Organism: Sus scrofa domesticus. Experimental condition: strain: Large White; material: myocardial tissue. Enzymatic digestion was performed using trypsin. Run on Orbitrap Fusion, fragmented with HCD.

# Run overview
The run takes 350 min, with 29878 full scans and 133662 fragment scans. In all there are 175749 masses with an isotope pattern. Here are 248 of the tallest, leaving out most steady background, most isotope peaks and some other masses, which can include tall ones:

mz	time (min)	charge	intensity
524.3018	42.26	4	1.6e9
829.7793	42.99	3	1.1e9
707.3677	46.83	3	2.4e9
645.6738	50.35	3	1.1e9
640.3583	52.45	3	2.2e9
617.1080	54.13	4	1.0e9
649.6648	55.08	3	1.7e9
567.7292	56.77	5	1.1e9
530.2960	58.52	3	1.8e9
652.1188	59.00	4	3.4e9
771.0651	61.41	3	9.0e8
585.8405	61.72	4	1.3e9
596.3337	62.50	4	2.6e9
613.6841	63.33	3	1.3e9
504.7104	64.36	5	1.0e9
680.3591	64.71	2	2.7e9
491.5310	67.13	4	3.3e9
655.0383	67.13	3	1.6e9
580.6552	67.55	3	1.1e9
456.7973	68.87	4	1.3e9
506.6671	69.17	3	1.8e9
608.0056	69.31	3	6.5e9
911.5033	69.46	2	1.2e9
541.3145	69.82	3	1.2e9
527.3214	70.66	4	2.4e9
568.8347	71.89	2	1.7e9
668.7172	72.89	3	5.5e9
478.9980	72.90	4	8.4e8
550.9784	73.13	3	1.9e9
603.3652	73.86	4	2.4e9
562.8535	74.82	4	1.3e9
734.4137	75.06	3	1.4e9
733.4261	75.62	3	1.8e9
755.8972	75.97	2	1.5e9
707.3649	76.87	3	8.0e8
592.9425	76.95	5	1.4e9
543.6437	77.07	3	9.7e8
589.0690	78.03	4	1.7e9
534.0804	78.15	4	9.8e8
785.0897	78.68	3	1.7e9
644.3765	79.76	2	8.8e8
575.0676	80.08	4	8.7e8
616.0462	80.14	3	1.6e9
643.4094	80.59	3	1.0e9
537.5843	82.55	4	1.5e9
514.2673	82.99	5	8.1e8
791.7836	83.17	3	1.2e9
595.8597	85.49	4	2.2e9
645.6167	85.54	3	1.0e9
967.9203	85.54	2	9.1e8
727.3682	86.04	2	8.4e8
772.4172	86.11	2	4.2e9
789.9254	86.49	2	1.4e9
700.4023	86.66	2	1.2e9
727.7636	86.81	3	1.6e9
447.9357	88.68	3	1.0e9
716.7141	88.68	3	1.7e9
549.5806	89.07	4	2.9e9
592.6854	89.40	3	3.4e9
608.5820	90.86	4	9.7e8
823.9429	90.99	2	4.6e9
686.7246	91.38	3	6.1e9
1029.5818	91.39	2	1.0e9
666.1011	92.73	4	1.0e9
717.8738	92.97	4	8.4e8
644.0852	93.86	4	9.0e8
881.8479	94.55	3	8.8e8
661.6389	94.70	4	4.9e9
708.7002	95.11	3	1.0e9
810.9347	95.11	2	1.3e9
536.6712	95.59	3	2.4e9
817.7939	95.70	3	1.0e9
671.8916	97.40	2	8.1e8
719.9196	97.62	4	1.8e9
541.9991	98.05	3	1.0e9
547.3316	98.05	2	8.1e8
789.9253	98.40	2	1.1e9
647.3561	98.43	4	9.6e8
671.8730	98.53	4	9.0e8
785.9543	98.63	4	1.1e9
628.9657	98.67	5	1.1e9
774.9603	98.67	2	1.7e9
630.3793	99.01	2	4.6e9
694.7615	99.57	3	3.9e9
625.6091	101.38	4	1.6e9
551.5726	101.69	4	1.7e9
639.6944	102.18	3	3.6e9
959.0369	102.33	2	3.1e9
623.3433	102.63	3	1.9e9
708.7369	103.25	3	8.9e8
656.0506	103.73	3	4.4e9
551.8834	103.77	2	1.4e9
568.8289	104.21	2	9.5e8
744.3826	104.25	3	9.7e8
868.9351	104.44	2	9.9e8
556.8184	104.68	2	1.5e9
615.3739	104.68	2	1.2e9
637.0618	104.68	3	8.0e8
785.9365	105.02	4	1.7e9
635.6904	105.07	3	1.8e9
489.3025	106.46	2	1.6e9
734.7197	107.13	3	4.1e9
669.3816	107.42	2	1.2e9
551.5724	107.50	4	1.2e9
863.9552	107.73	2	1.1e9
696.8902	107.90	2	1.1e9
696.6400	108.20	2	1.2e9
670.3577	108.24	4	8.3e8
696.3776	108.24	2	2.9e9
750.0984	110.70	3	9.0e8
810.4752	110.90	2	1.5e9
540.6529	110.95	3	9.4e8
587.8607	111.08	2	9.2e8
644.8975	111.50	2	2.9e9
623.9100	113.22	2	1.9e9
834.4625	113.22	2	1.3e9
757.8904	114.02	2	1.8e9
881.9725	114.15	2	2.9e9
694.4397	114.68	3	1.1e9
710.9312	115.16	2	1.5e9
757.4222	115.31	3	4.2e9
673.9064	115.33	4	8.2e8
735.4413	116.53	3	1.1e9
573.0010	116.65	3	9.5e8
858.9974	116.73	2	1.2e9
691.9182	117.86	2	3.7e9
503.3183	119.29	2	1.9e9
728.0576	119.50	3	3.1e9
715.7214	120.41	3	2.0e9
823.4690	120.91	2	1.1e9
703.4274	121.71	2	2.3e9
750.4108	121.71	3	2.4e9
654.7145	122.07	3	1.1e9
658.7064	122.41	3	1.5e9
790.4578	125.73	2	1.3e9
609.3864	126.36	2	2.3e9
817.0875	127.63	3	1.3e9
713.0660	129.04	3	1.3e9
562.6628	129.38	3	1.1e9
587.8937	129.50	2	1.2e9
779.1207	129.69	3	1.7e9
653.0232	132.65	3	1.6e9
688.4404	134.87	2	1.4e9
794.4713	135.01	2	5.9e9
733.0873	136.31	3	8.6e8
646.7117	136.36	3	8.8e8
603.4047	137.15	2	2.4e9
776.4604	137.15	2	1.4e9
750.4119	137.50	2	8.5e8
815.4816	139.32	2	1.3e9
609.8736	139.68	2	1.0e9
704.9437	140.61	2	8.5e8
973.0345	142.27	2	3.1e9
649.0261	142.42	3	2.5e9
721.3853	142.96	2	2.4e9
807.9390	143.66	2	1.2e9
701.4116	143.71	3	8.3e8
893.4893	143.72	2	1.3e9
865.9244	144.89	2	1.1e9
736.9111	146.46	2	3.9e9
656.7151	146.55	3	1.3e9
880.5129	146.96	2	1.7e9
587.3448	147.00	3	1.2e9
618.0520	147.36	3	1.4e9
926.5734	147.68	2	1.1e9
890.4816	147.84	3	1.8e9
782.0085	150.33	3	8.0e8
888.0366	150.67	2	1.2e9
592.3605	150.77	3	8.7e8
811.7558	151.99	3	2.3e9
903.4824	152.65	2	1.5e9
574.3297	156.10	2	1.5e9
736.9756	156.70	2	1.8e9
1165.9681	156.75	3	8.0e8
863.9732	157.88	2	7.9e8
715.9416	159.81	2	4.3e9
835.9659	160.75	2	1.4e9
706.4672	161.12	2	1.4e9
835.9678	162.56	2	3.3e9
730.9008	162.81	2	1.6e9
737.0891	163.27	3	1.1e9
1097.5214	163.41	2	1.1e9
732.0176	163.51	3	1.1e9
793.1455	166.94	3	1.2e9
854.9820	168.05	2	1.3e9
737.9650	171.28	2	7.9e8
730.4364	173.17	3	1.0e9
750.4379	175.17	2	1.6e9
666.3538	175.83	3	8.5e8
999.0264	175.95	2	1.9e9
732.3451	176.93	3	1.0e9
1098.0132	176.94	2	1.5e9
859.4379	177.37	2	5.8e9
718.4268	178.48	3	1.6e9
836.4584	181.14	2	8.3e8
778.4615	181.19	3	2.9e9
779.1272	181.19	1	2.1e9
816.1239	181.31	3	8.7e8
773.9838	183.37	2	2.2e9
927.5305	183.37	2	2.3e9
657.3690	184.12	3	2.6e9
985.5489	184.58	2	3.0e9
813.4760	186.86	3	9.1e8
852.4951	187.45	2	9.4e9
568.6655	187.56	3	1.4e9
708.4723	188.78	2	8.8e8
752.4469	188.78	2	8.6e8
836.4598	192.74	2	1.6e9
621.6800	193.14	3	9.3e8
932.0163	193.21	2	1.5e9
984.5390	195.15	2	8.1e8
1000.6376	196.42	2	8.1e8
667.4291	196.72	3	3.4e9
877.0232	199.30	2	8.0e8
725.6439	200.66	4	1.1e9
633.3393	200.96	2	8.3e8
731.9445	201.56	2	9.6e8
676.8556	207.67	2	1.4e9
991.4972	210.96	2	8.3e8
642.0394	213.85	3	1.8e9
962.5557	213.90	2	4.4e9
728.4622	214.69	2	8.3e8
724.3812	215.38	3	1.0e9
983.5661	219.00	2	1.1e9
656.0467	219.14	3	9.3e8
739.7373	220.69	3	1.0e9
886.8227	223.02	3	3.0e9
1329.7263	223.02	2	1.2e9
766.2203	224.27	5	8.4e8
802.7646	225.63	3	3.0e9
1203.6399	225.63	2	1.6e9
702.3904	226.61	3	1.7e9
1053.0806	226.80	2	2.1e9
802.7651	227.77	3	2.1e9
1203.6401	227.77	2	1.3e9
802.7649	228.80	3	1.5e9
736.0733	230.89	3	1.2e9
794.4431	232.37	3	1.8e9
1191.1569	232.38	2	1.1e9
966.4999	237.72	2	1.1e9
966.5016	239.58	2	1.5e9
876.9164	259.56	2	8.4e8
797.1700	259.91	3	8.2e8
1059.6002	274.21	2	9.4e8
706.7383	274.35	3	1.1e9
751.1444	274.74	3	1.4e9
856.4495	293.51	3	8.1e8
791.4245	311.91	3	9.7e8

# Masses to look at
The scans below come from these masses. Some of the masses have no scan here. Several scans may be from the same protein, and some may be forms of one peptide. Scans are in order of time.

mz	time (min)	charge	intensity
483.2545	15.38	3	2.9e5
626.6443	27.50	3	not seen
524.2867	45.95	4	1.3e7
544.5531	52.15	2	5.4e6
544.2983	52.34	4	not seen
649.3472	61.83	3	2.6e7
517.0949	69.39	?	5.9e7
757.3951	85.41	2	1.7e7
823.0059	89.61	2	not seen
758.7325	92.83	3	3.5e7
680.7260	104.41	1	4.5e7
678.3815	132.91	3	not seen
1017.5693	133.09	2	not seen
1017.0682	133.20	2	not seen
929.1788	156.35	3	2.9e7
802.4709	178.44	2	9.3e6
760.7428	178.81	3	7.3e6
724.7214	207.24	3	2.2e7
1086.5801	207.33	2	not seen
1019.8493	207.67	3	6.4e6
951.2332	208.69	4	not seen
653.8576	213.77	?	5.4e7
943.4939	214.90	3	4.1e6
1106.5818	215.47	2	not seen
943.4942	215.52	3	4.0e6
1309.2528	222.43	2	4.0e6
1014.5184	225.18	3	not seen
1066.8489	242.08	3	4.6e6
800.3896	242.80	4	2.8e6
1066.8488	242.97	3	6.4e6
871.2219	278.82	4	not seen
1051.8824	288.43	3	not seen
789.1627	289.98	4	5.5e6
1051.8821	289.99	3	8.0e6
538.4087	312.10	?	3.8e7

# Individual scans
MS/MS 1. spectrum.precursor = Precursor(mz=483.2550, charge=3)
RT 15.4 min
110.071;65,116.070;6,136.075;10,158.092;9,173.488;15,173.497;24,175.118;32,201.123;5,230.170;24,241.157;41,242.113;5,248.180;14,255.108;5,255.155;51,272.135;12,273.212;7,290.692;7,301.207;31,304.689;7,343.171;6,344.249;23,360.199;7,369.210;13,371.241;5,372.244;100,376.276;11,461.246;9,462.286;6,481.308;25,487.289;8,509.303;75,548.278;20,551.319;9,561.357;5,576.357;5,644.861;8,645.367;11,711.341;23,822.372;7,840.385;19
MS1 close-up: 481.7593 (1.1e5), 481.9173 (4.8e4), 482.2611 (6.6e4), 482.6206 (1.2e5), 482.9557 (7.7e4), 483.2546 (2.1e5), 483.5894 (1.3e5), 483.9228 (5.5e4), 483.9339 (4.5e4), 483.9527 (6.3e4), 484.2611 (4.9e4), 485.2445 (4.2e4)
Match: [TMT6plex]-AAHVEYSTANR
Reliability: near certain
Alternatives: none
Peak assignments: 110.071 imm(H), 136.075 imm(Y), 158.092 y1-NH3, 175.118 y1, 230.170 tag ion, 255.155 b3 2+, 272.135 y2-NH3, 273.212 a1, 301.207 b1, 304.689 b4 2+, 343.171 y3-NH3, 344.249 a2, 360.199 y3, 369.210 b5 2+, 372.244 b2, 461.246 y4, 481.308 a3, 509.303 b3, 548.278 y5, 711.341 y6, 822.372 y7-H2O, 840.385 y7

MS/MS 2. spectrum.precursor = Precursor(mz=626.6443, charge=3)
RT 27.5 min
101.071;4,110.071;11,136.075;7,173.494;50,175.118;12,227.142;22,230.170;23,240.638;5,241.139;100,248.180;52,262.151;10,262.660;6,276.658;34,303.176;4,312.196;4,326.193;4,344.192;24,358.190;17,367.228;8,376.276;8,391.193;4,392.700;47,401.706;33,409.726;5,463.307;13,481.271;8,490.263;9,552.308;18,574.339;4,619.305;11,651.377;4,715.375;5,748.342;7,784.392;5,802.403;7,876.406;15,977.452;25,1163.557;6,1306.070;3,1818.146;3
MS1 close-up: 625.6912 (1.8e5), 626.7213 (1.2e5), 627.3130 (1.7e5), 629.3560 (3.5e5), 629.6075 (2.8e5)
Match: [TMT6plex]-GH[Carbamidomethyl]AYSVTGAEEVESR
Reliability: likely
Alternatives: none
Peak assignments: 110.071 imm(H), 136.075 imm(Y), 175.118 y1, 230.170 tag ion, 241.139 b2 2+, 262.151 y2, 276.658 b3 2+, 358.190 b4 2+, 391.193 y3, 392.700 b5-H2O 2+, 401.706 b5 2+, 481.271 b2, 490.263 y4, 552.308 b3, 619.305 y5, 715.375 b4, 748.342 y6, 784.392 b5-H2O, 802.403 b5, 876.406 y8, 977.452 y9, 1163.557 y11

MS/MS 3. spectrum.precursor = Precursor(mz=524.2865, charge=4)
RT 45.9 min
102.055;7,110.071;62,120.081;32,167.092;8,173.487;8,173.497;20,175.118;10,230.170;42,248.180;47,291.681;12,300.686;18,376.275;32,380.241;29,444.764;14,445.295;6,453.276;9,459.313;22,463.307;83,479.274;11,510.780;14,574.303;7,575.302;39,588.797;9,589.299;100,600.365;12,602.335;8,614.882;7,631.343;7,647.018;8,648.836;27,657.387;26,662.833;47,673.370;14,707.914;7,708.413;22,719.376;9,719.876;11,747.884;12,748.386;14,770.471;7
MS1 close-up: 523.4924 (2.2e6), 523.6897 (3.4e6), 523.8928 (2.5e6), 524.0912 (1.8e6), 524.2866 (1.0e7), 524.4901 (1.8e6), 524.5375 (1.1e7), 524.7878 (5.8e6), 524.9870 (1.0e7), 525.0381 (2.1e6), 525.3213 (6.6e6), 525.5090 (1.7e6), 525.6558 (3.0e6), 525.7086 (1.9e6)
Match: [TMT6plex]-K[TMT6plex]GDEC[Carbamidomethyl]EFLGHSK[TMT6plex]
Reliability: near certain
Alternatives: none
Peak assignments: 102.055 imm(E), 110.071 imm(H), 120.081 imm(F), 230.170 tag ion, 291.681 y3-H2O 2+, 300.686 y3 2+, 376.275 y1, 380.241 b3 2+, 444.764 b4 2+, 445.295 y2-H2O, 463.307 y2, 589.299 b6 2+, 600.365 y3, 657.387 y4, 662.833 b7 2+, 719.376 b8 2+, 719.876 b8 2+ 13C, 747.884 b9 2+, 748.386 b9 2+ 13C, 770.471 y5

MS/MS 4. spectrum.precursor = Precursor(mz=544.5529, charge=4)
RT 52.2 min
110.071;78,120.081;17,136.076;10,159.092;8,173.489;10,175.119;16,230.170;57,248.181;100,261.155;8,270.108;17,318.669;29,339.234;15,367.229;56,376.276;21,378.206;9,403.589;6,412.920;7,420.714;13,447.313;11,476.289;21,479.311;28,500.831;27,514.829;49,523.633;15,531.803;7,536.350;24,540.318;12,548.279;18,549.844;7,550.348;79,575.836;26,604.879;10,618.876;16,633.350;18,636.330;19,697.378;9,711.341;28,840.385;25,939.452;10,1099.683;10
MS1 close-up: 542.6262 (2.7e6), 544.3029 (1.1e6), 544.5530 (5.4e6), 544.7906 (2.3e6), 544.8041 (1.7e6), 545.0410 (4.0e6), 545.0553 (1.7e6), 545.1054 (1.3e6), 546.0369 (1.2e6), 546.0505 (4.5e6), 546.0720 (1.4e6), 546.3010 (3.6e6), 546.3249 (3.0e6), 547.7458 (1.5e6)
Match: [TMT6plex]-ARGITINAAHVEYSTANR selected as M+2
Reliability: likely
Alternatives: none
Peak assignments: 110.071 imm(H), 136.076 imm(Y), 175.119 y1, 230.170 tag ion, 548.279 y5, 711.341 y6, 840.385 y7, 939.452 y8

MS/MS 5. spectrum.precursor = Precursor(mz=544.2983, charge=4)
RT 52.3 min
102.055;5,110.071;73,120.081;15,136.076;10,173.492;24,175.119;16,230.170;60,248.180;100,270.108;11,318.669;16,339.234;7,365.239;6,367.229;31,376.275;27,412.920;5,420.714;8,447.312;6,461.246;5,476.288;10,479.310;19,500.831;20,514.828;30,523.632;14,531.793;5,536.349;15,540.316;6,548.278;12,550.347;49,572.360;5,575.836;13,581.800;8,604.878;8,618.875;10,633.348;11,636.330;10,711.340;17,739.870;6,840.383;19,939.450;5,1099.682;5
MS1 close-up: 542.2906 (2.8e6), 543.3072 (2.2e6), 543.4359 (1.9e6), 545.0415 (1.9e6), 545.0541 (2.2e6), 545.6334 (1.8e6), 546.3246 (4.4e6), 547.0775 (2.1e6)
Match: [TMT6plex]-ARGITINAAHVEYSTANR selected as M+1
Reliability: very likely
Alternatives: none
Peak assignments: 102.055 imm(E), 110.071 imm(H), 136.076 imm(Y), 175.119 y1, 230.170 tag ion, 461.246 y4, 548.278 y5, 711.340 y6, 840.383 y7, 939.450 y8

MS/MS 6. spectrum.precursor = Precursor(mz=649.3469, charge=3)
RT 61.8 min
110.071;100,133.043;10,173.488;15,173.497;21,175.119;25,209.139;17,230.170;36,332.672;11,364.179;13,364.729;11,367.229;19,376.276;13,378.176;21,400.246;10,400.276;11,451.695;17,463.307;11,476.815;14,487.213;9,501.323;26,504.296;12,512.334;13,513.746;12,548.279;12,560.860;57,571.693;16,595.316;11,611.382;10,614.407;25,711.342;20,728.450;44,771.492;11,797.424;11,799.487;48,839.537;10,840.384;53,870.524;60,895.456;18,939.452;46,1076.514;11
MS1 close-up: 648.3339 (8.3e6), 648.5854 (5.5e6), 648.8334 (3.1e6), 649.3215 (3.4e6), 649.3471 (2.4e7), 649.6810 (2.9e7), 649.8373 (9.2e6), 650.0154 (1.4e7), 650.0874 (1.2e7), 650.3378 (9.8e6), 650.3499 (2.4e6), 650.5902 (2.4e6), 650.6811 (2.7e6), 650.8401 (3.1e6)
Relative to scan 1, the neutral mass is about 498.28 Da heavier. Recurring here: scan 1's y1, y5, y6 and y7. Moved by the same mass, divided by the ion's charge: that scan's b1 to 799.487 (b6 here), b2 to 870.524 (b7 here), b3 2+ to 504.296 (b8 2+ here).
Match: [TMT6plex]-GITINAAHVEYSTANR
Reliability: near certain
Alternatives: none
Peak assignments: 110.071 imm(H), 175.119 y1, 230.170 tag ion, 400.276 b2, 501.323 b3, 504.296 b8 2+, 548.279 y5, 614.407 b4, 711.342 y6, 728.450 b5, 771.492 a6, 799.487 b6, 840.384 y7, 870.524 b7, 939.452 y8, 1076.514 y9

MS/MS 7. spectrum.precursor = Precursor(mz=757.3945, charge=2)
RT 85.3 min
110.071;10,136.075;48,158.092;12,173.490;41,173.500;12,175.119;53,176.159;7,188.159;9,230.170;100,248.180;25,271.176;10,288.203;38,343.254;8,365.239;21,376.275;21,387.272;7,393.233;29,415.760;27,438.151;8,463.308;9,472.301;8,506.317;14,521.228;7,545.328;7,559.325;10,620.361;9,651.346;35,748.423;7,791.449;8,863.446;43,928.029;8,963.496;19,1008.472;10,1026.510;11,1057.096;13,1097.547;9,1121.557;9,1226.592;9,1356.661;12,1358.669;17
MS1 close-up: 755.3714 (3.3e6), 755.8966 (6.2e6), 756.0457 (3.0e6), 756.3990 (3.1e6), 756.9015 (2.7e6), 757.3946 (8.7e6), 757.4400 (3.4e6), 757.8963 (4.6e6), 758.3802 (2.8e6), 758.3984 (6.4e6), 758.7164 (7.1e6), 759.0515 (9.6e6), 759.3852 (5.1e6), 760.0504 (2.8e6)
Match: [TMT6plex]-YLNQDYAELR
Reliability: near certain
Alternatives: none
Peak assignments: 136.075 imm(Y), 158.092 y1-NH3, 175.119 y1, 230.170 tag ion, 271.176 y2-NH3, 288.203 y2, 365.239 a1, 393.233 b1, 506.317 b2, 620.361 b3, 651.346 y5, 748.423 b4, 863.446 b5, 1008.472 y8, 1026.510 b6, 1097.547 b7, 1121.557 y9, 1226.592 b8

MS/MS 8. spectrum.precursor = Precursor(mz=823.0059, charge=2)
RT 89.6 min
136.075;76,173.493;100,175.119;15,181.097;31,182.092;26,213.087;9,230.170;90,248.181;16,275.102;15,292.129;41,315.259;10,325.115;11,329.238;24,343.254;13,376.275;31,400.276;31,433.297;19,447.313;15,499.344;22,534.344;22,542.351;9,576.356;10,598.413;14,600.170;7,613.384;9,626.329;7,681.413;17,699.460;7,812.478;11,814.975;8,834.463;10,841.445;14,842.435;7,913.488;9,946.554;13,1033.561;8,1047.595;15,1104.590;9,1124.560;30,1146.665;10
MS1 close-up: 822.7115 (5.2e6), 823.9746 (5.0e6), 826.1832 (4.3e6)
Match: [TMT6plex]-VAVVTGANTGIGK[TMT6plex]
Reliability: near certain
Alternatives: none
Peak assignments: 230.170 tag ion, 329.238 b1, 376.275 y1, 400.276 b2, 433.297 y2, 499.344 b3, 598.413 b4, 699.460 b5, 946.554 y8, 1047.595 y9, 1146.665 y10

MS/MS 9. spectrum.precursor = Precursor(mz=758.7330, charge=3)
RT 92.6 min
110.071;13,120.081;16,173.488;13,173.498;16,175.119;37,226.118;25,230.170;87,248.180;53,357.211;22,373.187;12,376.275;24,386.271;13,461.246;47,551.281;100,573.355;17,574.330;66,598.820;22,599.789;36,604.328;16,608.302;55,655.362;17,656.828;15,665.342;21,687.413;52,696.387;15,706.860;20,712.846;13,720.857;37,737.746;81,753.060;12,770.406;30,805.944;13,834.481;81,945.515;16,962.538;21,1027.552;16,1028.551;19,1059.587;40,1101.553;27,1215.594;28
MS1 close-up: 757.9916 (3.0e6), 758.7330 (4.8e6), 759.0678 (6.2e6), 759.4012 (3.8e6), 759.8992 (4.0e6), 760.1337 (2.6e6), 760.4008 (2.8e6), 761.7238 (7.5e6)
Match: [TMT6plex]-RPTEIC[Carbamidomethyl]DNPQFIIGGATR
Reliability: near certain
Alternatives: none
Peak assignments: 120.081 imm(F), 175.119 y1, 226.118 int(PQ), 230.170 tag ion, 357.211 b4 2+, 373.187 int(PQF), 386.271 b1, 461.246 y5, 551.281 b7 2+, 574.330 y6, 599.789 b8-NH3 2+, 608.302 b8 2+, 656.828 b9 2+, 687.413 y7, 696.387 b4-NH3, 720.857 b10 2+, 753.060 p-NH3 3+, 834.481 y8, 945.515 y9-NH3, 962.538 y9, 1059.587 y10, 1101.553 b7, 1215.594 b8

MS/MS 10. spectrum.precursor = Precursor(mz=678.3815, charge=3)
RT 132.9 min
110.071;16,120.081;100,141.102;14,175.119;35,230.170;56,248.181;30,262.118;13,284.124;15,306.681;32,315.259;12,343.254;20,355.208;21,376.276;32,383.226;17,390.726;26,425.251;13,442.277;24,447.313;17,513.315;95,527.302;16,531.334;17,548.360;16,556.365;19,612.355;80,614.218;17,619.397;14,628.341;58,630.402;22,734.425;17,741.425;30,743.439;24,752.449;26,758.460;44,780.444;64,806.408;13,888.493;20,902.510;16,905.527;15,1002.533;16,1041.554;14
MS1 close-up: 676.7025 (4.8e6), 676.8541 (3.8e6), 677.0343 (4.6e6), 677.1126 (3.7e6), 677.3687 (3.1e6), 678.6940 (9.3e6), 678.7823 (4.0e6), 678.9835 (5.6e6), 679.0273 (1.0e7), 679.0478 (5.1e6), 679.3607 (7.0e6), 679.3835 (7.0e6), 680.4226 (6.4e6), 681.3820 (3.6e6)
Match: [TMT6plex]-ISTVQFPEPADATAK[TMT6plex]
Reliability: near certain
Alternatives: none
Peak assignments: 120.081 imm(F), 230.170 tag ion, 284.124 int(PAD), 315.259 a1, 343.254 b1, 376.276 y1, 447.313 y2, 531.334 b3, 548.360 y3, 619.397 y4, 630.402 b4, 734.425 y5, 758.460 b5, 902.510 y7, 905.527 b6

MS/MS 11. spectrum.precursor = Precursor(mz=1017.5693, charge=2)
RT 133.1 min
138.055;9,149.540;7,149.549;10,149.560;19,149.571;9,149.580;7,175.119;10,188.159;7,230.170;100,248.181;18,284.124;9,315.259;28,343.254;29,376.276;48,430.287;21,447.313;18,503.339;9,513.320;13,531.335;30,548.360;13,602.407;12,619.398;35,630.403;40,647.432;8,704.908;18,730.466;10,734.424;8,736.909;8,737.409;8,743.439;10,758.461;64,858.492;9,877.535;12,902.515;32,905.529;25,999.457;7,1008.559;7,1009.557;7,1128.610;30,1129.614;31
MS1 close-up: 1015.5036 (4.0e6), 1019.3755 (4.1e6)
Match: [TMT6plex]-ISTVQFPEPADATAK[TMT6plex] selected as M+1
Reliability: near certain
Alternatives: none
Peak assignments: 230.170 tag ion, 284.124 int(PAD), 315.259 a1, 343.254 b1, 376.276 y1, 430.287 b2, 447.313 y2, 503.339 a3, 513.320 b3-H2O, 531.335 b3, 548.360 y3, 602.407 a4, 619.398 y4, 630.403 b4, 730.466 a5, 734.424 y5, 758.461 b5, 877.535 a6, 902.515 y7, 905.529 b6, 1008.559 p-NH3 2+, 1128.610 y9, 1129.614 y9 13C

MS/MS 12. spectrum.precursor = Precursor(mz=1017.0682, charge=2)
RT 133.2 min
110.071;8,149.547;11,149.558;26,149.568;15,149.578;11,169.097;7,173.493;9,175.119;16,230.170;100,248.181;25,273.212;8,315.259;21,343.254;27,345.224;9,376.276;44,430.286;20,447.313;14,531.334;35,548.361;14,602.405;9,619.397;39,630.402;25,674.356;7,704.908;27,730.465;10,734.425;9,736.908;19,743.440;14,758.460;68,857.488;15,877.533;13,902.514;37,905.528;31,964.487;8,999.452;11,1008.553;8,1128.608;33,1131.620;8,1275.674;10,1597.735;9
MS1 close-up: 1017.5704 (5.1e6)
The same neutral mass as scan 10, at another charge and at about the same time. Recurring here: that scan's b5, b6, y1, y2, y3, y4, y5 and y7.
Match: [TMT6plex]-ISTVQFPEPADATAK[TMT6plex]
Reliability: near certain
Alternatives: none
Peak assignments: 169.097 int(PA), 230.170 tag ion, 315.259 a1, 343.254 b1, 376.276 y1, 430.286 b2, 447.313 y2, 531.334 b3, 548.361 y3, 602.405 a4, 619.397 y4, 630.402 b4, 730.465 a5, 734.425 y5, 758.460 b5, 877.533 a6, 902.514 y7, 905.528 b6, 1008.553 p-NH3 2+, 1128.608 y9, 1131.620 b8, 1275.674 y10

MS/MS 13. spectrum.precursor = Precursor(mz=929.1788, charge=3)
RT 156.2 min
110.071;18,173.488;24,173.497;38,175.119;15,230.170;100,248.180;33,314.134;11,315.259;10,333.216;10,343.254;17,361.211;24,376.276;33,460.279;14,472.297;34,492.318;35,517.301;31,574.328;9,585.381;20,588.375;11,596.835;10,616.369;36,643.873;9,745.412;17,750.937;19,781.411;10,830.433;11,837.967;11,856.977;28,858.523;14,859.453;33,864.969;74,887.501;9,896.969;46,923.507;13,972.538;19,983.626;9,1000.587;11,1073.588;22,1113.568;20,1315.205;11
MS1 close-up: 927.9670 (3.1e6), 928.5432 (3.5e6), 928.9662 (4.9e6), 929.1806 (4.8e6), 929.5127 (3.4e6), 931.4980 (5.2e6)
Match: [TMT6plex]-LEIC[Carbamidomethyl]NLTPDTLTSDSYK[TMT6plex]K[TMT6plex]
Reliability: near certain
Alternatives: none
Peak assignments: 230.170 tag ion, 314.134 int(TPD), 315.259 a1, 343.254 b1, 376.276 y1, 472.297 b2, 492.318 y4 2+, 585.381 b3, 643.873 y7 2+, 745.412 b4, 750.937 y9 2+, 856.977 y11 2+, 859.453 b5, 923.507 p-NH3 3+, 972.538 b6, 983.626 y4, 1073.588 b7

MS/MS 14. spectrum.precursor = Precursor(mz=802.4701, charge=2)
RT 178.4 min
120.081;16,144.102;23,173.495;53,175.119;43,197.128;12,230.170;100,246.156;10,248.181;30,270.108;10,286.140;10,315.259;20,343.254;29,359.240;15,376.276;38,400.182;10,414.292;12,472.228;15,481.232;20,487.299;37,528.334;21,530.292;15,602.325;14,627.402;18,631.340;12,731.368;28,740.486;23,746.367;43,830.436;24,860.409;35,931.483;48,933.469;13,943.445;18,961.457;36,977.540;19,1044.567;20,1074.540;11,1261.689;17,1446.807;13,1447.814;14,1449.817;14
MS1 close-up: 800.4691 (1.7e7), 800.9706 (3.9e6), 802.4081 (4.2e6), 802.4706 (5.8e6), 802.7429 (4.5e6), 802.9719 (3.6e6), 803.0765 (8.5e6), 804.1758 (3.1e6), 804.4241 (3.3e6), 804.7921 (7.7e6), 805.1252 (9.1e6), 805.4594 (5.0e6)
Match: [TMT6plex]-LANVLFTQELAR
Reliability: near certain
Alternatives: none
Peak assignments: 120.081 imm(F), 175.119 y1, 230.170 tag ion, 246.156 y2, 315.259 a1, 343.254 b1, 359.240 y3, 414.292 b2, 528.334 b3, 530.292 y9-NH3 2+, 627.402 b4, 740.486 b5, 977.540 y8, 1261.689 y11
Likely co-fragmented peptide: [TMT6plex]-WNTDNTLGTEITVEDQLAR/3 at m/z 802.41, with 487.299 y4, 602.325 y5, 631.340 b3, 731.368 y6, 746.367 b4, 830.436 y7, 860.409 b5, 931.483 y8, 961.457 b6, 1044.567 y9, 1074.540 b7

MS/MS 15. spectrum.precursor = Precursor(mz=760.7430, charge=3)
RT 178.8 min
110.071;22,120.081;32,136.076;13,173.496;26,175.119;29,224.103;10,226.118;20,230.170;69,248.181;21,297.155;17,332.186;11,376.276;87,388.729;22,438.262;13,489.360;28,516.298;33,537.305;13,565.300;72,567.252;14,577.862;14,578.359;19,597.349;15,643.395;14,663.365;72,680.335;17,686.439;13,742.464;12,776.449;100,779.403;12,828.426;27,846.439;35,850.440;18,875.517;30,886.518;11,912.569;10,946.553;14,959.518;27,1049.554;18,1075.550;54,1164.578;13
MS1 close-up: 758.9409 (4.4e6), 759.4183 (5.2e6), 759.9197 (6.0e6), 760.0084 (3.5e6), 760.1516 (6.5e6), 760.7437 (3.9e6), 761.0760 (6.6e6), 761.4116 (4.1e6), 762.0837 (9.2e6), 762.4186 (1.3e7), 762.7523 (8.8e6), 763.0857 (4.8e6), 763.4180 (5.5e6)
Match: [TMT6plex]-TNAFLVATSAPQAVLYNDR
Reliability: near certain
Alternatives: none
Peak assignments: 120.081 imm(F), 136.076 imm(Y), 175.119 y1, 230.170 tag ion, 297.155 int(APQ), 516.298 b3, 567.252 y4, 663.365 b4, 680.335 y5, 776.449 b5, 779.403 y6, 850.440 y7, 875.517 b6, 946.553 b7, 1075.550 y9

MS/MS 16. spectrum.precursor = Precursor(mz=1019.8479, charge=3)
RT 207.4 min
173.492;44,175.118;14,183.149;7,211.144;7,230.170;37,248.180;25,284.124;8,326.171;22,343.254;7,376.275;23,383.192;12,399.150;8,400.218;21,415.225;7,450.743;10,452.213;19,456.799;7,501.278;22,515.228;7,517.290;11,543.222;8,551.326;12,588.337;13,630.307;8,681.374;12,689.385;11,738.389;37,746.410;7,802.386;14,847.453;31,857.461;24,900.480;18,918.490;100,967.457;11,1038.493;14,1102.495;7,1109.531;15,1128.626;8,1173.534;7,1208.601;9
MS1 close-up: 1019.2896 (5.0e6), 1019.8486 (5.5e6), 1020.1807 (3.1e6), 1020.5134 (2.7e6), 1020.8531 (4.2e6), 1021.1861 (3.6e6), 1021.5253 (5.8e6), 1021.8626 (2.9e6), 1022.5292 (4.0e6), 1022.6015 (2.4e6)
Match: [TMT6plex]-NMITGTAPLDGC[Carbamidomethyl]ILVVAANDGPM[Oxidation]PQTR
Reliability: very likely
Alternatives: none
Peak assignments: 175.118 y1, 230.170 tag ion, 326.171 int(PLD), 383.192 int(PLDG), 501.278 y4, 543.222 int(PLDGC[Carbamidomethyl]), 588.337 b3, 630.307 y5-H2O, 689.385 b4, 738.389 y7-CH4SO, 746.410 b5, 802.386 y7, 847.453 b6, 900.480 b7-H2O, 918.490 b7, 967.457 y9-CH4SO, 1038.493 y10-CH4SO, 1102.495 y10, 1109.531 y11-CH4SO, 1128.626 b9, 1173.534 y11, 1208.601 y12-CH4SO

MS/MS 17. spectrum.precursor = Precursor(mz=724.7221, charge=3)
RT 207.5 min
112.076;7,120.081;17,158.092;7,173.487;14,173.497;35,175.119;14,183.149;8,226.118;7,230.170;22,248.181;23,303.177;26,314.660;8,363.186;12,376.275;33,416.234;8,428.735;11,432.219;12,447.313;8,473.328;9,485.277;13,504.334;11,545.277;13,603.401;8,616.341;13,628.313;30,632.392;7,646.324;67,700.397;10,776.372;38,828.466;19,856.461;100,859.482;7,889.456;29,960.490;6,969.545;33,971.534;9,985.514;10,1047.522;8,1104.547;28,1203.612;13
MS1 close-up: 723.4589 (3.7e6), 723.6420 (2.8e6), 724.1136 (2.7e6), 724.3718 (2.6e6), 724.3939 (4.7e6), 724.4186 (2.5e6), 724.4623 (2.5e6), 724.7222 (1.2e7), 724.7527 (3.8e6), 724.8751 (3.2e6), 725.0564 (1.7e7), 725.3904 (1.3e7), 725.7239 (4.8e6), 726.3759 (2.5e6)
Match: [TMT6plex]-GEETPIIVGSALC[Carbamidomethyl]ALEQR
Reliability: near certain
Alternatives: none
Peak assignments: 158.092 y1-NH3, 175.119 y1, 230.170 tag ion, 303.177 y2, 416.234 b2, 432.219 y3, 545.277 b3, 616.341 y5, 628.313 b4-H2O, 646.324 b4, 776.372 y6, 828.466 a6, 856.461 b6, 889.456 y7, 960.490 y8, 969.545 b7, 1047.522 y9, 1104.547 y10, 1203.612 y11

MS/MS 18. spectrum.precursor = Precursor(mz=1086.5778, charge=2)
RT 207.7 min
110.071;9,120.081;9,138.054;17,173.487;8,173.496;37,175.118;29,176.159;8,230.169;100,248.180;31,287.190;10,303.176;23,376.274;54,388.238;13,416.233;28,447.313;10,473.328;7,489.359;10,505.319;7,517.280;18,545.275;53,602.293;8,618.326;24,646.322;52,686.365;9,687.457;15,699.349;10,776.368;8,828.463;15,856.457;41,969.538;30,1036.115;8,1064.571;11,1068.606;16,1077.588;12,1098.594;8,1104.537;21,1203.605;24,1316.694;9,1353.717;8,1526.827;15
Same neutral mass as scan 17, in a different charge state and at about the same time. Shared peaks include scan 17's b4, b6, b7, y1, y2, y6, y10 and y11.
Match: [TMT6plex]-GEETPIIVGSALC[Carbamidomethyl]ALEQR
Reliability: near certain
Alternatives: none
Peak assignments: 175.118 y1, 230.169 tag ion, 287.190 b1, 303.176 y2, 388.238 a2, 416.233 b2, 517.280 a3, 545.275 b3, 618.326 a4, 646.322 b4, 776.368 y6, 828.463 a6, 856.457 b6, 969.538 b7, 1068.606 b8, 1104.537 y10, 1203.605 y11, 1316.694 y12, 1526.827 y14

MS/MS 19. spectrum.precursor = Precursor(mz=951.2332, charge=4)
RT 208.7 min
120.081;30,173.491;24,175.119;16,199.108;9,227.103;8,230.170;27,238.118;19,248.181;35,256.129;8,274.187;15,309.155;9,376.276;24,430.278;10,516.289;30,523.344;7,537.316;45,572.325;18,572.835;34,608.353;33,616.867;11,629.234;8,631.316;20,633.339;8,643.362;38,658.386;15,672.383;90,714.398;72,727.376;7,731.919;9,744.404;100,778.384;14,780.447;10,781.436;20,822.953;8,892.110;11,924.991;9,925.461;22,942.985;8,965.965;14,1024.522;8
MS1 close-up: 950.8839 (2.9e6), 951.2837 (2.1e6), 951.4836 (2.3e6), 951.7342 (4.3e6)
Match: no peptide assigned

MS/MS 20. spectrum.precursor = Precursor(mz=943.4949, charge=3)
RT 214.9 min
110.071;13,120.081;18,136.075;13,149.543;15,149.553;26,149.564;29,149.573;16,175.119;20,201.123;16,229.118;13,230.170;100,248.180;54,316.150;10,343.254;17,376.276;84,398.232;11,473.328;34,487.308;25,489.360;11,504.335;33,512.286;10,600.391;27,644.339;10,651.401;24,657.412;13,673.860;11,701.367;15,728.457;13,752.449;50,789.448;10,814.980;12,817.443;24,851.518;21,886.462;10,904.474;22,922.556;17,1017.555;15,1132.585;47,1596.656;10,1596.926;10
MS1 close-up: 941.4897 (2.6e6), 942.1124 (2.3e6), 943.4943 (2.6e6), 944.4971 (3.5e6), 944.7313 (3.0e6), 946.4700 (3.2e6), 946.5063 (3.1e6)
Match: [TMT6plex]-GSLLGC[Carbamidomethyl]SIDITSAADSEAVTFQK[TMT6plex]
Reliability: near certain
Alternatives: none
Peak assignments: 120.081 imm(F), 201.123 int(SL), 229.118 int(ID), 230.170 tag ion, 316.150 int(SID), 376.276 y1, 487.308 b3, 504.335 y2, 600.391 b4, 651.401 y3, 657.412 b5, 752.449 y4, 789.448 a6, 817.443 b6, 851.518 y5, 886.462 b7-H2O, 904.474 b7, 922.556 y6, 1017.555 b8, 1132.585 b9

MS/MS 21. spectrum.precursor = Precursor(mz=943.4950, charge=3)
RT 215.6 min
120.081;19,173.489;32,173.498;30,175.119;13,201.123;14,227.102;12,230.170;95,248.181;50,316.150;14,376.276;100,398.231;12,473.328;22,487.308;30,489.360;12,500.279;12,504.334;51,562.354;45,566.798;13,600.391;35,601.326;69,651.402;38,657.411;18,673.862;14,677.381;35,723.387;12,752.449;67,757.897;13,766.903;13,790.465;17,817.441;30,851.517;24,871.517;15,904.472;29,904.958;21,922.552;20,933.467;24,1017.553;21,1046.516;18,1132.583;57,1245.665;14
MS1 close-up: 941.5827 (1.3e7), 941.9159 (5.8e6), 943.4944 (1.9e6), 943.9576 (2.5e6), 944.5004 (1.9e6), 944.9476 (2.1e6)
The same precursor as scan 20. Shared peaks include that scan's b8, b9, y1, y2, y3, y4, y5 and y6.
Match: [TMT6plex]-GSLLGC[Carbamidomethyl]SIDITSAADSEAVTFQK[TMT6plex]
Reliability: near certain
Alternatives: none
Peak assignments: 120.081 imm(F), 201.123 int(SL), 230.170 tag ion, 316.150 int(SID), 376.276 y1, 487.308 b3, 504.334 y2, 600.391 b4, 651.402 y3, 657.411 b5, 752.449 y4, 817.441 b6, 851.517 y5, 904.472 b7, 922.552 y6, 1017.553 b8, 1132.583 b9, 1245.665 b10

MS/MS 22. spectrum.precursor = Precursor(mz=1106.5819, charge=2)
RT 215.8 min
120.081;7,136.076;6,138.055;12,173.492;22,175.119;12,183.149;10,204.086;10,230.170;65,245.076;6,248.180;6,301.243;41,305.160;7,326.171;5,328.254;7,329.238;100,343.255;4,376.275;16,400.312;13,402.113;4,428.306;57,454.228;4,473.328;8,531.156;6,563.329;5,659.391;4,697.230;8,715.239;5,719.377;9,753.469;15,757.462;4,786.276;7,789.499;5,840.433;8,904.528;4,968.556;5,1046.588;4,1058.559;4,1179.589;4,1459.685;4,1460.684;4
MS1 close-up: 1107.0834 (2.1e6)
Match: [TMT6plex]-VVPLDQSFQENYAGIFR
Reliability: very likely
Alternatives: none
Peak assignments: 120.081 imm(F), 136.076 imm(Y), 175.119 y1, 230.170 tag ion, 301.243 a1, 305.160 y2-NH3, 326.171 int(PLD), 329.238 b1, 400.312 a2, 428.306 b2, 454.228 int(PLDQ), 563.329 y5, 753.469 b5, 840.433 y7, 968.556 b7, 1459.685 y12, 1460.684 y12 13C

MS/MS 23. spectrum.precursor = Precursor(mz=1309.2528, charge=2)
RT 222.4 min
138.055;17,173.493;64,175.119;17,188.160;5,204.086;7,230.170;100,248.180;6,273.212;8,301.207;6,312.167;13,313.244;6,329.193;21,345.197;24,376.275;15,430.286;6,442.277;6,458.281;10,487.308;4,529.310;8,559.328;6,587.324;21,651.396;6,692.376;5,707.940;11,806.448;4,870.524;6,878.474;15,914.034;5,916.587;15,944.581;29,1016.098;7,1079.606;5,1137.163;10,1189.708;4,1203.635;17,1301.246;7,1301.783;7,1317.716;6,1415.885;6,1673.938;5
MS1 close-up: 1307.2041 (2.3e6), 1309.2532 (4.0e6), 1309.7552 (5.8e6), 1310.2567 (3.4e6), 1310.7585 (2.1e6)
Match: [TMT6plex]-DLEK[TMT6plex]PFLLPVESVYSIPGR
Reliability: near certain
Alternatives: none
Peak assignments: 175.119 y1, 230.170 tag ion, 312.167 y3-NH3, 329.193 y3, 345.197 b1, 430.286 a2, 442.277 y4, 458.281 b2, 487.308 int(EK[TMT6plex]), 529.310 y5, 559.328 a3, 587.324 b3, 692.376 y6, 870.524 b11 2+, 878.474 y8, 914.034 b12 2+, 916.587 a4, 944.581 b4, 1016.098 y16 2+, 1079.606 b15-H2O 2+, 1137.163 y18 2+, 1203.635 y11, 1301.783 b7, 1673.938 y15

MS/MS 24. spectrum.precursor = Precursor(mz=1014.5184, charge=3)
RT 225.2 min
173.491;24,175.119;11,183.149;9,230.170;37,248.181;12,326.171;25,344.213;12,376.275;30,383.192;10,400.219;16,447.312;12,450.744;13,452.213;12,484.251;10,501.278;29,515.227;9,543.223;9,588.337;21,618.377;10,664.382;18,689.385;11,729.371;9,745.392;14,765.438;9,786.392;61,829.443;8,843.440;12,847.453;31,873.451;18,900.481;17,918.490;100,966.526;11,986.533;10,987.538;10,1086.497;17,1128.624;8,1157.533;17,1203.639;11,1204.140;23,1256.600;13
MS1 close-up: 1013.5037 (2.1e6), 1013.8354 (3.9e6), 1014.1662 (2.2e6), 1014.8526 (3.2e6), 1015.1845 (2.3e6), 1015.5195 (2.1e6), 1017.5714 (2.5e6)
Against scan 16, this peptide measures about 15.99 Da lighter. Recurring here: scan 16's b3, b4, b6, b7, b9, y1 and y4. Shifted by that mass: that scan's y7 to 786.392, y10 to 1086.497, y11 to 1157.533.
Match: [TMT6plex]-NMITGTAPLDGC[Carbamidomethyl]ILVVAANDGPMPQTR
Reliability: near certain
Alternatives: none
Peak assignments: 175.119 y1, 230.170 tag ion, 326.171 int(PLD), 344.213 b1, 383.192 int(PLDG), 484.251 y4-NH3, 501.278 y4, 543.223 int(PLDGC[Carbamidomethyl]), 588.337 b3, 689.385 b4, 729.371 y6, 786.392 y7, 829.443 b6-H2O, 847.453 b6, 900.481 b7-H2O, 918.490 b7, 1086.497 y10, 1128.624 b9, 1157.533 y11, 1256.600 y12

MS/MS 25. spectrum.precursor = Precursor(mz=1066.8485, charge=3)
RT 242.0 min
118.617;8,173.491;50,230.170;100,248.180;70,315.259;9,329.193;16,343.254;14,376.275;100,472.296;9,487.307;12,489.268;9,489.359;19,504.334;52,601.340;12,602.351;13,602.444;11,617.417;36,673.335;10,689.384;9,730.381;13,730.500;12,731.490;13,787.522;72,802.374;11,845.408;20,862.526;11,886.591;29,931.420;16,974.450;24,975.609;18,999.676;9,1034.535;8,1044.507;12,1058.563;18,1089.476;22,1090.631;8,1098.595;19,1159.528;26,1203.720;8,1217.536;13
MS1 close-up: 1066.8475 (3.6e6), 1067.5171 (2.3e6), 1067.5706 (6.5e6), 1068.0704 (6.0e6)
Match: [TMT6plex]-LEEEDEDQEDGESGC[Carbamidomethyl]TFLVGLIQK[TMT6plex]
Reliability: near certain
Alternatives: none
Peak assignments: 230.170 tag ion, 315.259 a1, 343.254 b1, 376.275 y1, 472.296 b2, 487.307 y2-NH3, 504.334 y2, 601.340 b3, 617.417 y3, 730.381 b4, 730.500 y4, 787.522 y5, 845.408 b5, 886.591 y6, 974.450 b6, 999.676 y7, 1089.476 b7, 1217.536 b8
Likely co-fragmented peptide: [TMT6plex]-GAGEEEEIDIMELLK[TMT6plex]/2 at m/z 1067.57, with 489.359 y2, 602.444 y3, 673.335 b5, 731.490 y4, 802.374 b6, 862.526 y5, 931.420 b7, 975.609 y6, 1044.507 b8, 1090.631 y7, 1159.528 b9, 1203.720 y8

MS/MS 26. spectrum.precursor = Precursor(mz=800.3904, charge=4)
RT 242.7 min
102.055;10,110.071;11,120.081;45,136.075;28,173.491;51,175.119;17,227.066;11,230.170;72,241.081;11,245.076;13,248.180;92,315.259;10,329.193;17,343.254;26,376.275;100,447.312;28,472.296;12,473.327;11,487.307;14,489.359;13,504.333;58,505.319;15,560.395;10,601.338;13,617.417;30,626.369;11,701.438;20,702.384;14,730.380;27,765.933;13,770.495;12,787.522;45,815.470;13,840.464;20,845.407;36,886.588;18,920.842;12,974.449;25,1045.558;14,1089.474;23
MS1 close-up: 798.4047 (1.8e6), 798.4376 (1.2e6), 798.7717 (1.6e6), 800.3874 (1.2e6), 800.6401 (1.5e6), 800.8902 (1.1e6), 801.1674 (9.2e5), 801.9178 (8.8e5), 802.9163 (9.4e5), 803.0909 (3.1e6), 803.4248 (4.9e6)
Same neutral mass as scan 25, in a different charge state. The peaks in common include that scan's b5, b6, b7, y1, y2, y3, y5 and y6.
Match: [TMT6plex]-LEEEDEDQEDGESGC[Carbamidomethyl]TFLVGLIQK[TMT6plex]
Reliability: near certain
Alternatives: none
Peak assignments: 102.055 imm(E), 120.081 imm(F), 227.066 int(ED-H2O), 230.170 tag ion, 245.076 int(ED), 315.259 a1, 343.254 b1, 376.275 y1, 472.296 b2, 487.307 y2-NH3, 504.333 y2, 601.338 b3, 617.417 y3, 702.384 a4, 730.380 b4, 770.495 y5-NH3, 787.522 y5, 845.407 b5, 886.588 y6, 974.449 b6, 1089.474 b7

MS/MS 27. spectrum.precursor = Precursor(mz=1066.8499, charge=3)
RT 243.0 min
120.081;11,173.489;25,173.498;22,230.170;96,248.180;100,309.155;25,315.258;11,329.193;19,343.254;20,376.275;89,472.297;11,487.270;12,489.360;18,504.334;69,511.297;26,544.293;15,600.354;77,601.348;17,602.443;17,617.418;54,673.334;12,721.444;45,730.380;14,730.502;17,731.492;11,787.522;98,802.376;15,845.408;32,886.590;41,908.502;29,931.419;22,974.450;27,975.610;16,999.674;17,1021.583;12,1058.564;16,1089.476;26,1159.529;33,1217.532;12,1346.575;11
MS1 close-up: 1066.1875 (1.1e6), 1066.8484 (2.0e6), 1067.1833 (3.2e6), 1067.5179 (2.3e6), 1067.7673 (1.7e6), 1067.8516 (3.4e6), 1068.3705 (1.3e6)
The same precursor as scan 25. Recurring here: scan 25's b8, y1, y2, y3, y4, y5, y6 and y7.
Match: [TMT6plex]-LEEEDEDQEDGESGC[Carbamidomethyl]TFLVGLIQK[TMT6plex]
Reliability: near certain
Alternatives: none
Peak assignments: 120.081 imm(F), 230.170 tag ion, 315.258 a1, 343.254 b1, 376.275 y1, 472.297 b2, 504.334 y2, 617.418 y3, 730.380 b4, 730.502 y4, 787.522 y5, 845.408 b5, 886.590 y6, 974.450 b6, 999.674 y7, 1089.476 b7, 1217.532 b8, 1346.575 b9
Likely co-fragmented peptide: [TMT6plex]-GAGEEEEIDIMELLK[TMT6plex]/2 at m/z 1067.57, with 489.360 y2, 544.293 b4, 602.443 y3, 673.334 b5, 802.376 b6, 931.419 b7, 975.610 y6, 1159.529 b9

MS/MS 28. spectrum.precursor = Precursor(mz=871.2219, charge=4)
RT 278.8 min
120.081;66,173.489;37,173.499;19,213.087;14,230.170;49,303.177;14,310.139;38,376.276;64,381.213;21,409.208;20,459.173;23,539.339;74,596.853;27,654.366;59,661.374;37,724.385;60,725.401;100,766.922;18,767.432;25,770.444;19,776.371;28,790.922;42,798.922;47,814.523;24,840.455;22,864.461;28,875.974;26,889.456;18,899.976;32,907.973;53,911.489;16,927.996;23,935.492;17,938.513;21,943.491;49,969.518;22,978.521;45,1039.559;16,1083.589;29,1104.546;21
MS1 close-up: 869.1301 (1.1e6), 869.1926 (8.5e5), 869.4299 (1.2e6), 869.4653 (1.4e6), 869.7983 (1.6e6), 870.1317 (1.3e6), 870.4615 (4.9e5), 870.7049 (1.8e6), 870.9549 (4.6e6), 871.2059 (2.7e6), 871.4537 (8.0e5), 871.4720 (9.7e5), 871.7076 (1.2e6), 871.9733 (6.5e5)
Against scan 17, the neutral mass is about 1309.71 Da heavier. Shared peaks include that scan's y2, y6, y7 and y10.
Match: [TMT6plex]-ELLTEFGYK[TMT6plex]GEETPIIVGSALC[Carbamidomethyl]ALEQR
Reliability: very likely
Alternatives: none
Peak assignments: 120.081 imm(F), 230.170 tag ion, 303.177 y2, 770.444 b9 2+, 776.371 y6, 889.456 y7, 927.996 b12 2+, 943.491 y17 2+, 969.518 b13-H2O 2+, 978.521 b13 2+, 1083.589 b15 2+, 1104.546 y10

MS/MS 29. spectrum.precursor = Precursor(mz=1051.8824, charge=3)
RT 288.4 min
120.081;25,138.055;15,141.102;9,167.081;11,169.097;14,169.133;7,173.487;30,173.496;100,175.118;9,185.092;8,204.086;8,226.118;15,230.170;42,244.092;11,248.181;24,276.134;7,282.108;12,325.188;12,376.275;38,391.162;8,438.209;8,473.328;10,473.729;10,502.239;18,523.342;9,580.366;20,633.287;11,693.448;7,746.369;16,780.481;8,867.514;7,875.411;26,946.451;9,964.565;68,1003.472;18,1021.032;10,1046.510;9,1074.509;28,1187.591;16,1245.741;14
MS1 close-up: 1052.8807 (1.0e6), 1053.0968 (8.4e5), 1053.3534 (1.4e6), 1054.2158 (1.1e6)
Match: [TMT6plex]-DQC[Carbamidomethyl]LEAGALFQDPSFPALPSSLGFK[TMT6plex]
Reliability: near certain
Alternatives: none
Peak assignments: 120.081 imm(F), 141.102 int(PA-CO), 167.081 int(PS-H2O), 169.097 int(PA), 185.092 int(PS), 230.170 tag ion, 244.092 int(QD), 276.134 int(FQ), 376.275 y1, 391.162 int(FQD), 523.342 y2, 580.366 y3, 633.287 b3, 693.448 y4, 746.369 b4, 780.481 y5, 867.514 y6, 875.411 b5, 946.451 b6, 964.565 y7, 1003.472 b7, 1046.510 a8, 1074.509 b8, 1187.591 b9, 1245.741 y10

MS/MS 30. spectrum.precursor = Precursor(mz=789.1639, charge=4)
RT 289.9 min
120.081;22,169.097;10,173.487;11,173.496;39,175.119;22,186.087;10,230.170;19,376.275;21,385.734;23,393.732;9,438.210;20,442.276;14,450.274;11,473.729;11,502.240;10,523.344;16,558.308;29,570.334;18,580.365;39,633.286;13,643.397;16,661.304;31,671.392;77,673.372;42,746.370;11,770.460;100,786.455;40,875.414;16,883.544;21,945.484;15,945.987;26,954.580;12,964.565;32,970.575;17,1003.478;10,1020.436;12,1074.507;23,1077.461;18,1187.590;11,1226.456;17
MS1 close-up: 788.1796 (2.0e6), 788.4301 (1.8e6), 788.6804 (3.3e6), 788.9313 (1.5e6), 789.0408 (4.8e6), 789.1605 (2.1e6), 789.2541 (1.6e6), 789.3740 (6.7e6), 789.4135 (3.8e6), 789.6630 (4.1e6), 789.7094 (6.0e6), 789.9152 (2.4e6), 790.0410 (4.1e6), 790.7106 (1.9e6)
The same neutral mass as scan 29, in a different charge state. Recurring here: scan 29's b5, b7, b8, b9, y1, y2, y3 and y7.
Match: [TMT6plex]-DQC[Carbamidomethyl]LEAGALFQDPSFPALPSSLGFK[TMT6plex]
Reliability: very likely
Alternatives: none
Peak assignments: 120.081 imm(F), 230.170 tag ion, 376.275 y1, 523.344 y2, 580.365 y3, 633.286 b3, 746.370 b4, 875.414 b5, 964.565 y7, 1003.478 b7, 1074.507 b8, 1187.590 b9

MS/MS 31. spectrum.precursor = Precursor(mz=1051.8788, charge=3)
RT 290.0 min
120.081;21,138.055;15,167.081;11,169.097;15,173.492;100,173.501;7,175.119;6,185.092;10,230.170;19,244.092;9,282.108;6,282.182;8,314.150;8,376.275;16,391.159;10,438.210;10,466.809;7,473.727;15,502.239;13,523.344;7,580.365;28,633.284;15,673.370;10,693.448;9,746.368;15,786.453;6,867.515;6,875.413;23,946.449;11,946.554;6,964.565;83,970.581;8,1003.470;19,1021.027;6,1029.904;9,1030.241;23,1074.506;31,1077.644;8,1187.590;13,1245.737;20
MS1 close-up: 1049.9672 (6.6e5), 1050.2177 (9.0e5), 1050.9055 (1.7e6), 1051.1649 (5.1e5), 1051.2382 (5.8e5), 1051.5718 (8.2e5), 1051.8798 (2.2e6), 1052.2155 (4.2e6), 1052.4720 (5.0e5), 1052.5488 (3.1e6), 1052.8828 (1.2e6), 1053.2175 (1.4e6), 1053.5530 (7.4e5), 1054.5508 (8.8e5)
The same precursor as scan 29, but 2 min later. The peaks in common include that scan's b9, y1, y2, y3, y4, y6, y7 and y10.
Match: [TMT6plex]-DQC[Carbamidomethyl]LEAGALFQDPSFPALPSSLGFK[TMT6plex]
Reliability: near certain
Alternatives: none
Peak assignments: 120.081 imm(F), 167.081 int(PS-H2O), 169.097 int(PA), 185.092 int(PS), 230.170 tag ion, 244.092 int(QD), 282.182 int(PAL), 376.275 y1, 391.159 int(FQD), 523.344 y2, 580.365 y3, 633.284 b3, 693.448 y4, 746.368 b4, 867.515 y6, 875.413 b5, 946.449 b6, 946.554 y7-H2O, 964.565 y7, 1003.470 b7, 1074.506 b8, 1077.644 y8, 1187.590 b9, 1245.737 y10

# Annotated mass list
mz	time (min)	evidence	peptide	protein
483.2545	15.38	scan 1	[TMT6plex]-AAHVEYSTANR	Elongation factor Tu (A0A4X1UAP2)
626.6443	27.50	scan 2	[TMT6plex]-GH[Carbamidomethyl]AYSVTGAEEVESR (uncertain)	Calpain-2 catalytic subunit (A0A8D1V4E1), if the peptide is right
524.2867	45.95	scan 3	[TMT6plex]-K[TMT6plex]GDEC[Carbamidomethyl]EFLGHSK[TMT6plex]	Elongation factor Tu (A0A4X1UAP2)
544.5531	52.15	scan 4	[TMT6plex]-ARGITINAAHVEYSTANR selected as M+2 (uncertain)	Elongation factor Tu (A0A4X1UAP2), if the peptide is right
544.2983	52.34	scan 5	[TMT6plex]-ARGITINAAHVEYSTANR selected as M+1	Elongation factor Tu (A0A4X1UAP2)
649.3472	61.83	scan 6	[TMT6plex]-GITINAAHVEYSTANR	Elongation factor Tu (A0A4X1UAP2)
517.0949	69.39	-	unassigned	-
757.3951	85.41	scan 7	[TMT6plex]-YLNQDYAELR	Calpain-2 catalytic subunit (A0A8D1V4E1)
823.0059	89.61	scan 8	[TMT6plex]-VAVVTGANTGIGK[TMT6plex]	RDH11
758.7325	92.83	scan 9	[TMT6plex]-RPTEIC[Carbamidomethyl]DNPQFIIGGATR	Calpain-2 catalytic subunit (A0A8D1V4E1)
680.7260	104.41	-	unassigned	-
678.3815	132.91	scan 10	[TMT6plex]-ISTVQFPEPADATAK[TMT6plex]	PDE3A
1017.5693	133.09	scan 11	[TMT6plex]-ISTVQFPEPADATAK[TMT6plex] selected as M+1	PDE3A
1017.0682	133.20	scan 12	[TMT6plex]-ISTVQFPEPADATAK[TMT6plex]	PDE3A
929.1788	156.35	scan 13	[TMT6plex]-LEIC[Carbamidomethyl]NLTPDTLTSDSYK[TMT6plex]K[TMT6plex]	Calpain-2 catalytic subunit (A0A8D1V4E1)
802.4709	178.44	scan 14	[TMT6plex]-LANVLFTQELAR	RDH11
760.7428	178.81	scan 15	[TMT6plex]-TNAFLVATSAPQAVLYNDR	PDE3A
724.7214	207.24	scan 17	[TMT6plex]-GEETPIIVGSALC[Carbamidomethyl]ALEQR	Elongation factor Tu (A0A4X1UAP2)
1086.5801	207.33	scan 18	[TMT6plex]-GEETPIIVGSALC[Carbamidomethyl]ALEQR	Elongation factor Tu (A0A4X1UAP2)
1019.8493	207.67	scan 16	[TMT6plex]-NMITGTAPLDGC[Carbamidomethyl]ILVVAANDGPM[Oxidation]PQTR	Elongation factor Tu (A0A4X1UAP2)
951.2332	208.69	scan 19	unassigned	-
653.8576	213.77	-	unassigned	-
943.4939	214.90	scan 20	[TMT6plex]-GSLLGC[Carbamidomethyl]SIDITSAADSEAVTFQK[TMT6plex]	Calpain-2 catalytic subunit (A0A8D1V4E1)
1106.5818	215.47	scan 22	[TMT6plex]-VVPLDQSFQENYAGIFR	Calpain-2 catalytic subunit (A0A8D1V4E1)
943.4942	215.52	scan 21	[TMT6plex]-GSLLGC[Carbamidomethyl]SIDITSAADSEAVTFQK[TMT6plex]	Calpain-2 catalytic subunit (A0A8D1V4E1)
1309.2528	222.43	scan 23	[TMT6plex]-DLEK[TMT6plex]PFLLPVESVYSIPGR	Elongation factor Tu (A0A4X1UAP2)
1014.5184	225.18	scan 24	[TMT6plex]-NMITGTAPLDGC[Carbamidomethyl]ILVVAANDGPMPQTR	Elongation factor Tu (A0A4X1UAP2)
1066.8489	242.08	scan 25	[TMT6plex]-LEEEDEDQEDGESGC[Carbamidomethyl]TFLVGLIQK[TMT6plex]	Calpain-2 catalytic subunit (A0A8D1V4E1)
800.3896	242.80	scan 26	[TMT6plex]-LEEEDEDQEDGESGC[Carbamidomethyl]TFLVGLIQK[TMT6plex]	Calpain-2 catalytic subunit (A0A8D1V4E1)
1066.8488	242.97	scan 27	[TMT6plex]-LEEEDEDQEDGESGC[Carbamidomethyl]TFLVGLIQK[TMT6plex]	Calpain-2 catalytic subunit (A0A8D1V4E1)
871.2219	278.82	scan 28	[TMT6plex]-ELLTEFGYK[TMT6plex]GEETPIIVGSALC[Carbamidomethyl]ALEQR	Elongation factor Tu (A0A4X1UAP2)
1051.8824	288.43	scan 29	[TMT6plex]-DQC[Carbamidomethyl]LEAGALFQDPSFPALPSSLGFK[TMT6plex]	Calpain-2 catalytic subunit (A0A8D1V4E1)
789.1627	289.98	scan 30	[TMT6plex]-DQC[Carbamidomethyl]LEAGALFQDPSFPALPSSLGFK[TMT6plex]	Calpain-2 catalytic subunit (A0A8D1V4E1)
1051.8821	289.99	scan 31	[TMT6plex]-DQC[Carbamidomethyl]LEAGALFQDPSFPALPSSLGFK[TMT6plex]	Calpain-2 catalytic subunit (A0A8D1V4E1)
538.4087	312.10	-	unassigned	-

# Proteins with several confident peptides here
- Scans 1, 3, 5, 6, 16, 17, 18, 23, 24 and 28: 8 peptides of Elongation factor Tu (A0A4X1UAP2). These scans cover residues 226-243, 259-285, 324-350, 376-394 and 409-420 of its 575 residues. Scan 4 may belong here too.
- Scans 7, 9, 13, 20, 21, 22, 25, 26, 27, 29, 30 and 31: 7 peptides of Calpain-2 catalytic subunit (A0A8D1V4E1). These scans cover residues 216-250, 266-283, 313-329, 424-446, 527-544 and 580-603 of its 889 residues. Scan 2 may belong here too.
- Scans 8 and 14: 2 peptides of Retinol dehydrogenase 11 (RDH11, A0A8D1WCX1). These scans cover residues 41-53 and 205-216 of its 344 residues.
- Scans 10, 11, 12 and 15: 2 peptides of Phosphodiesterase (PDE3A, I3L6S5). These scans cover residues 546-560 and 848-866 of its 1145 residues.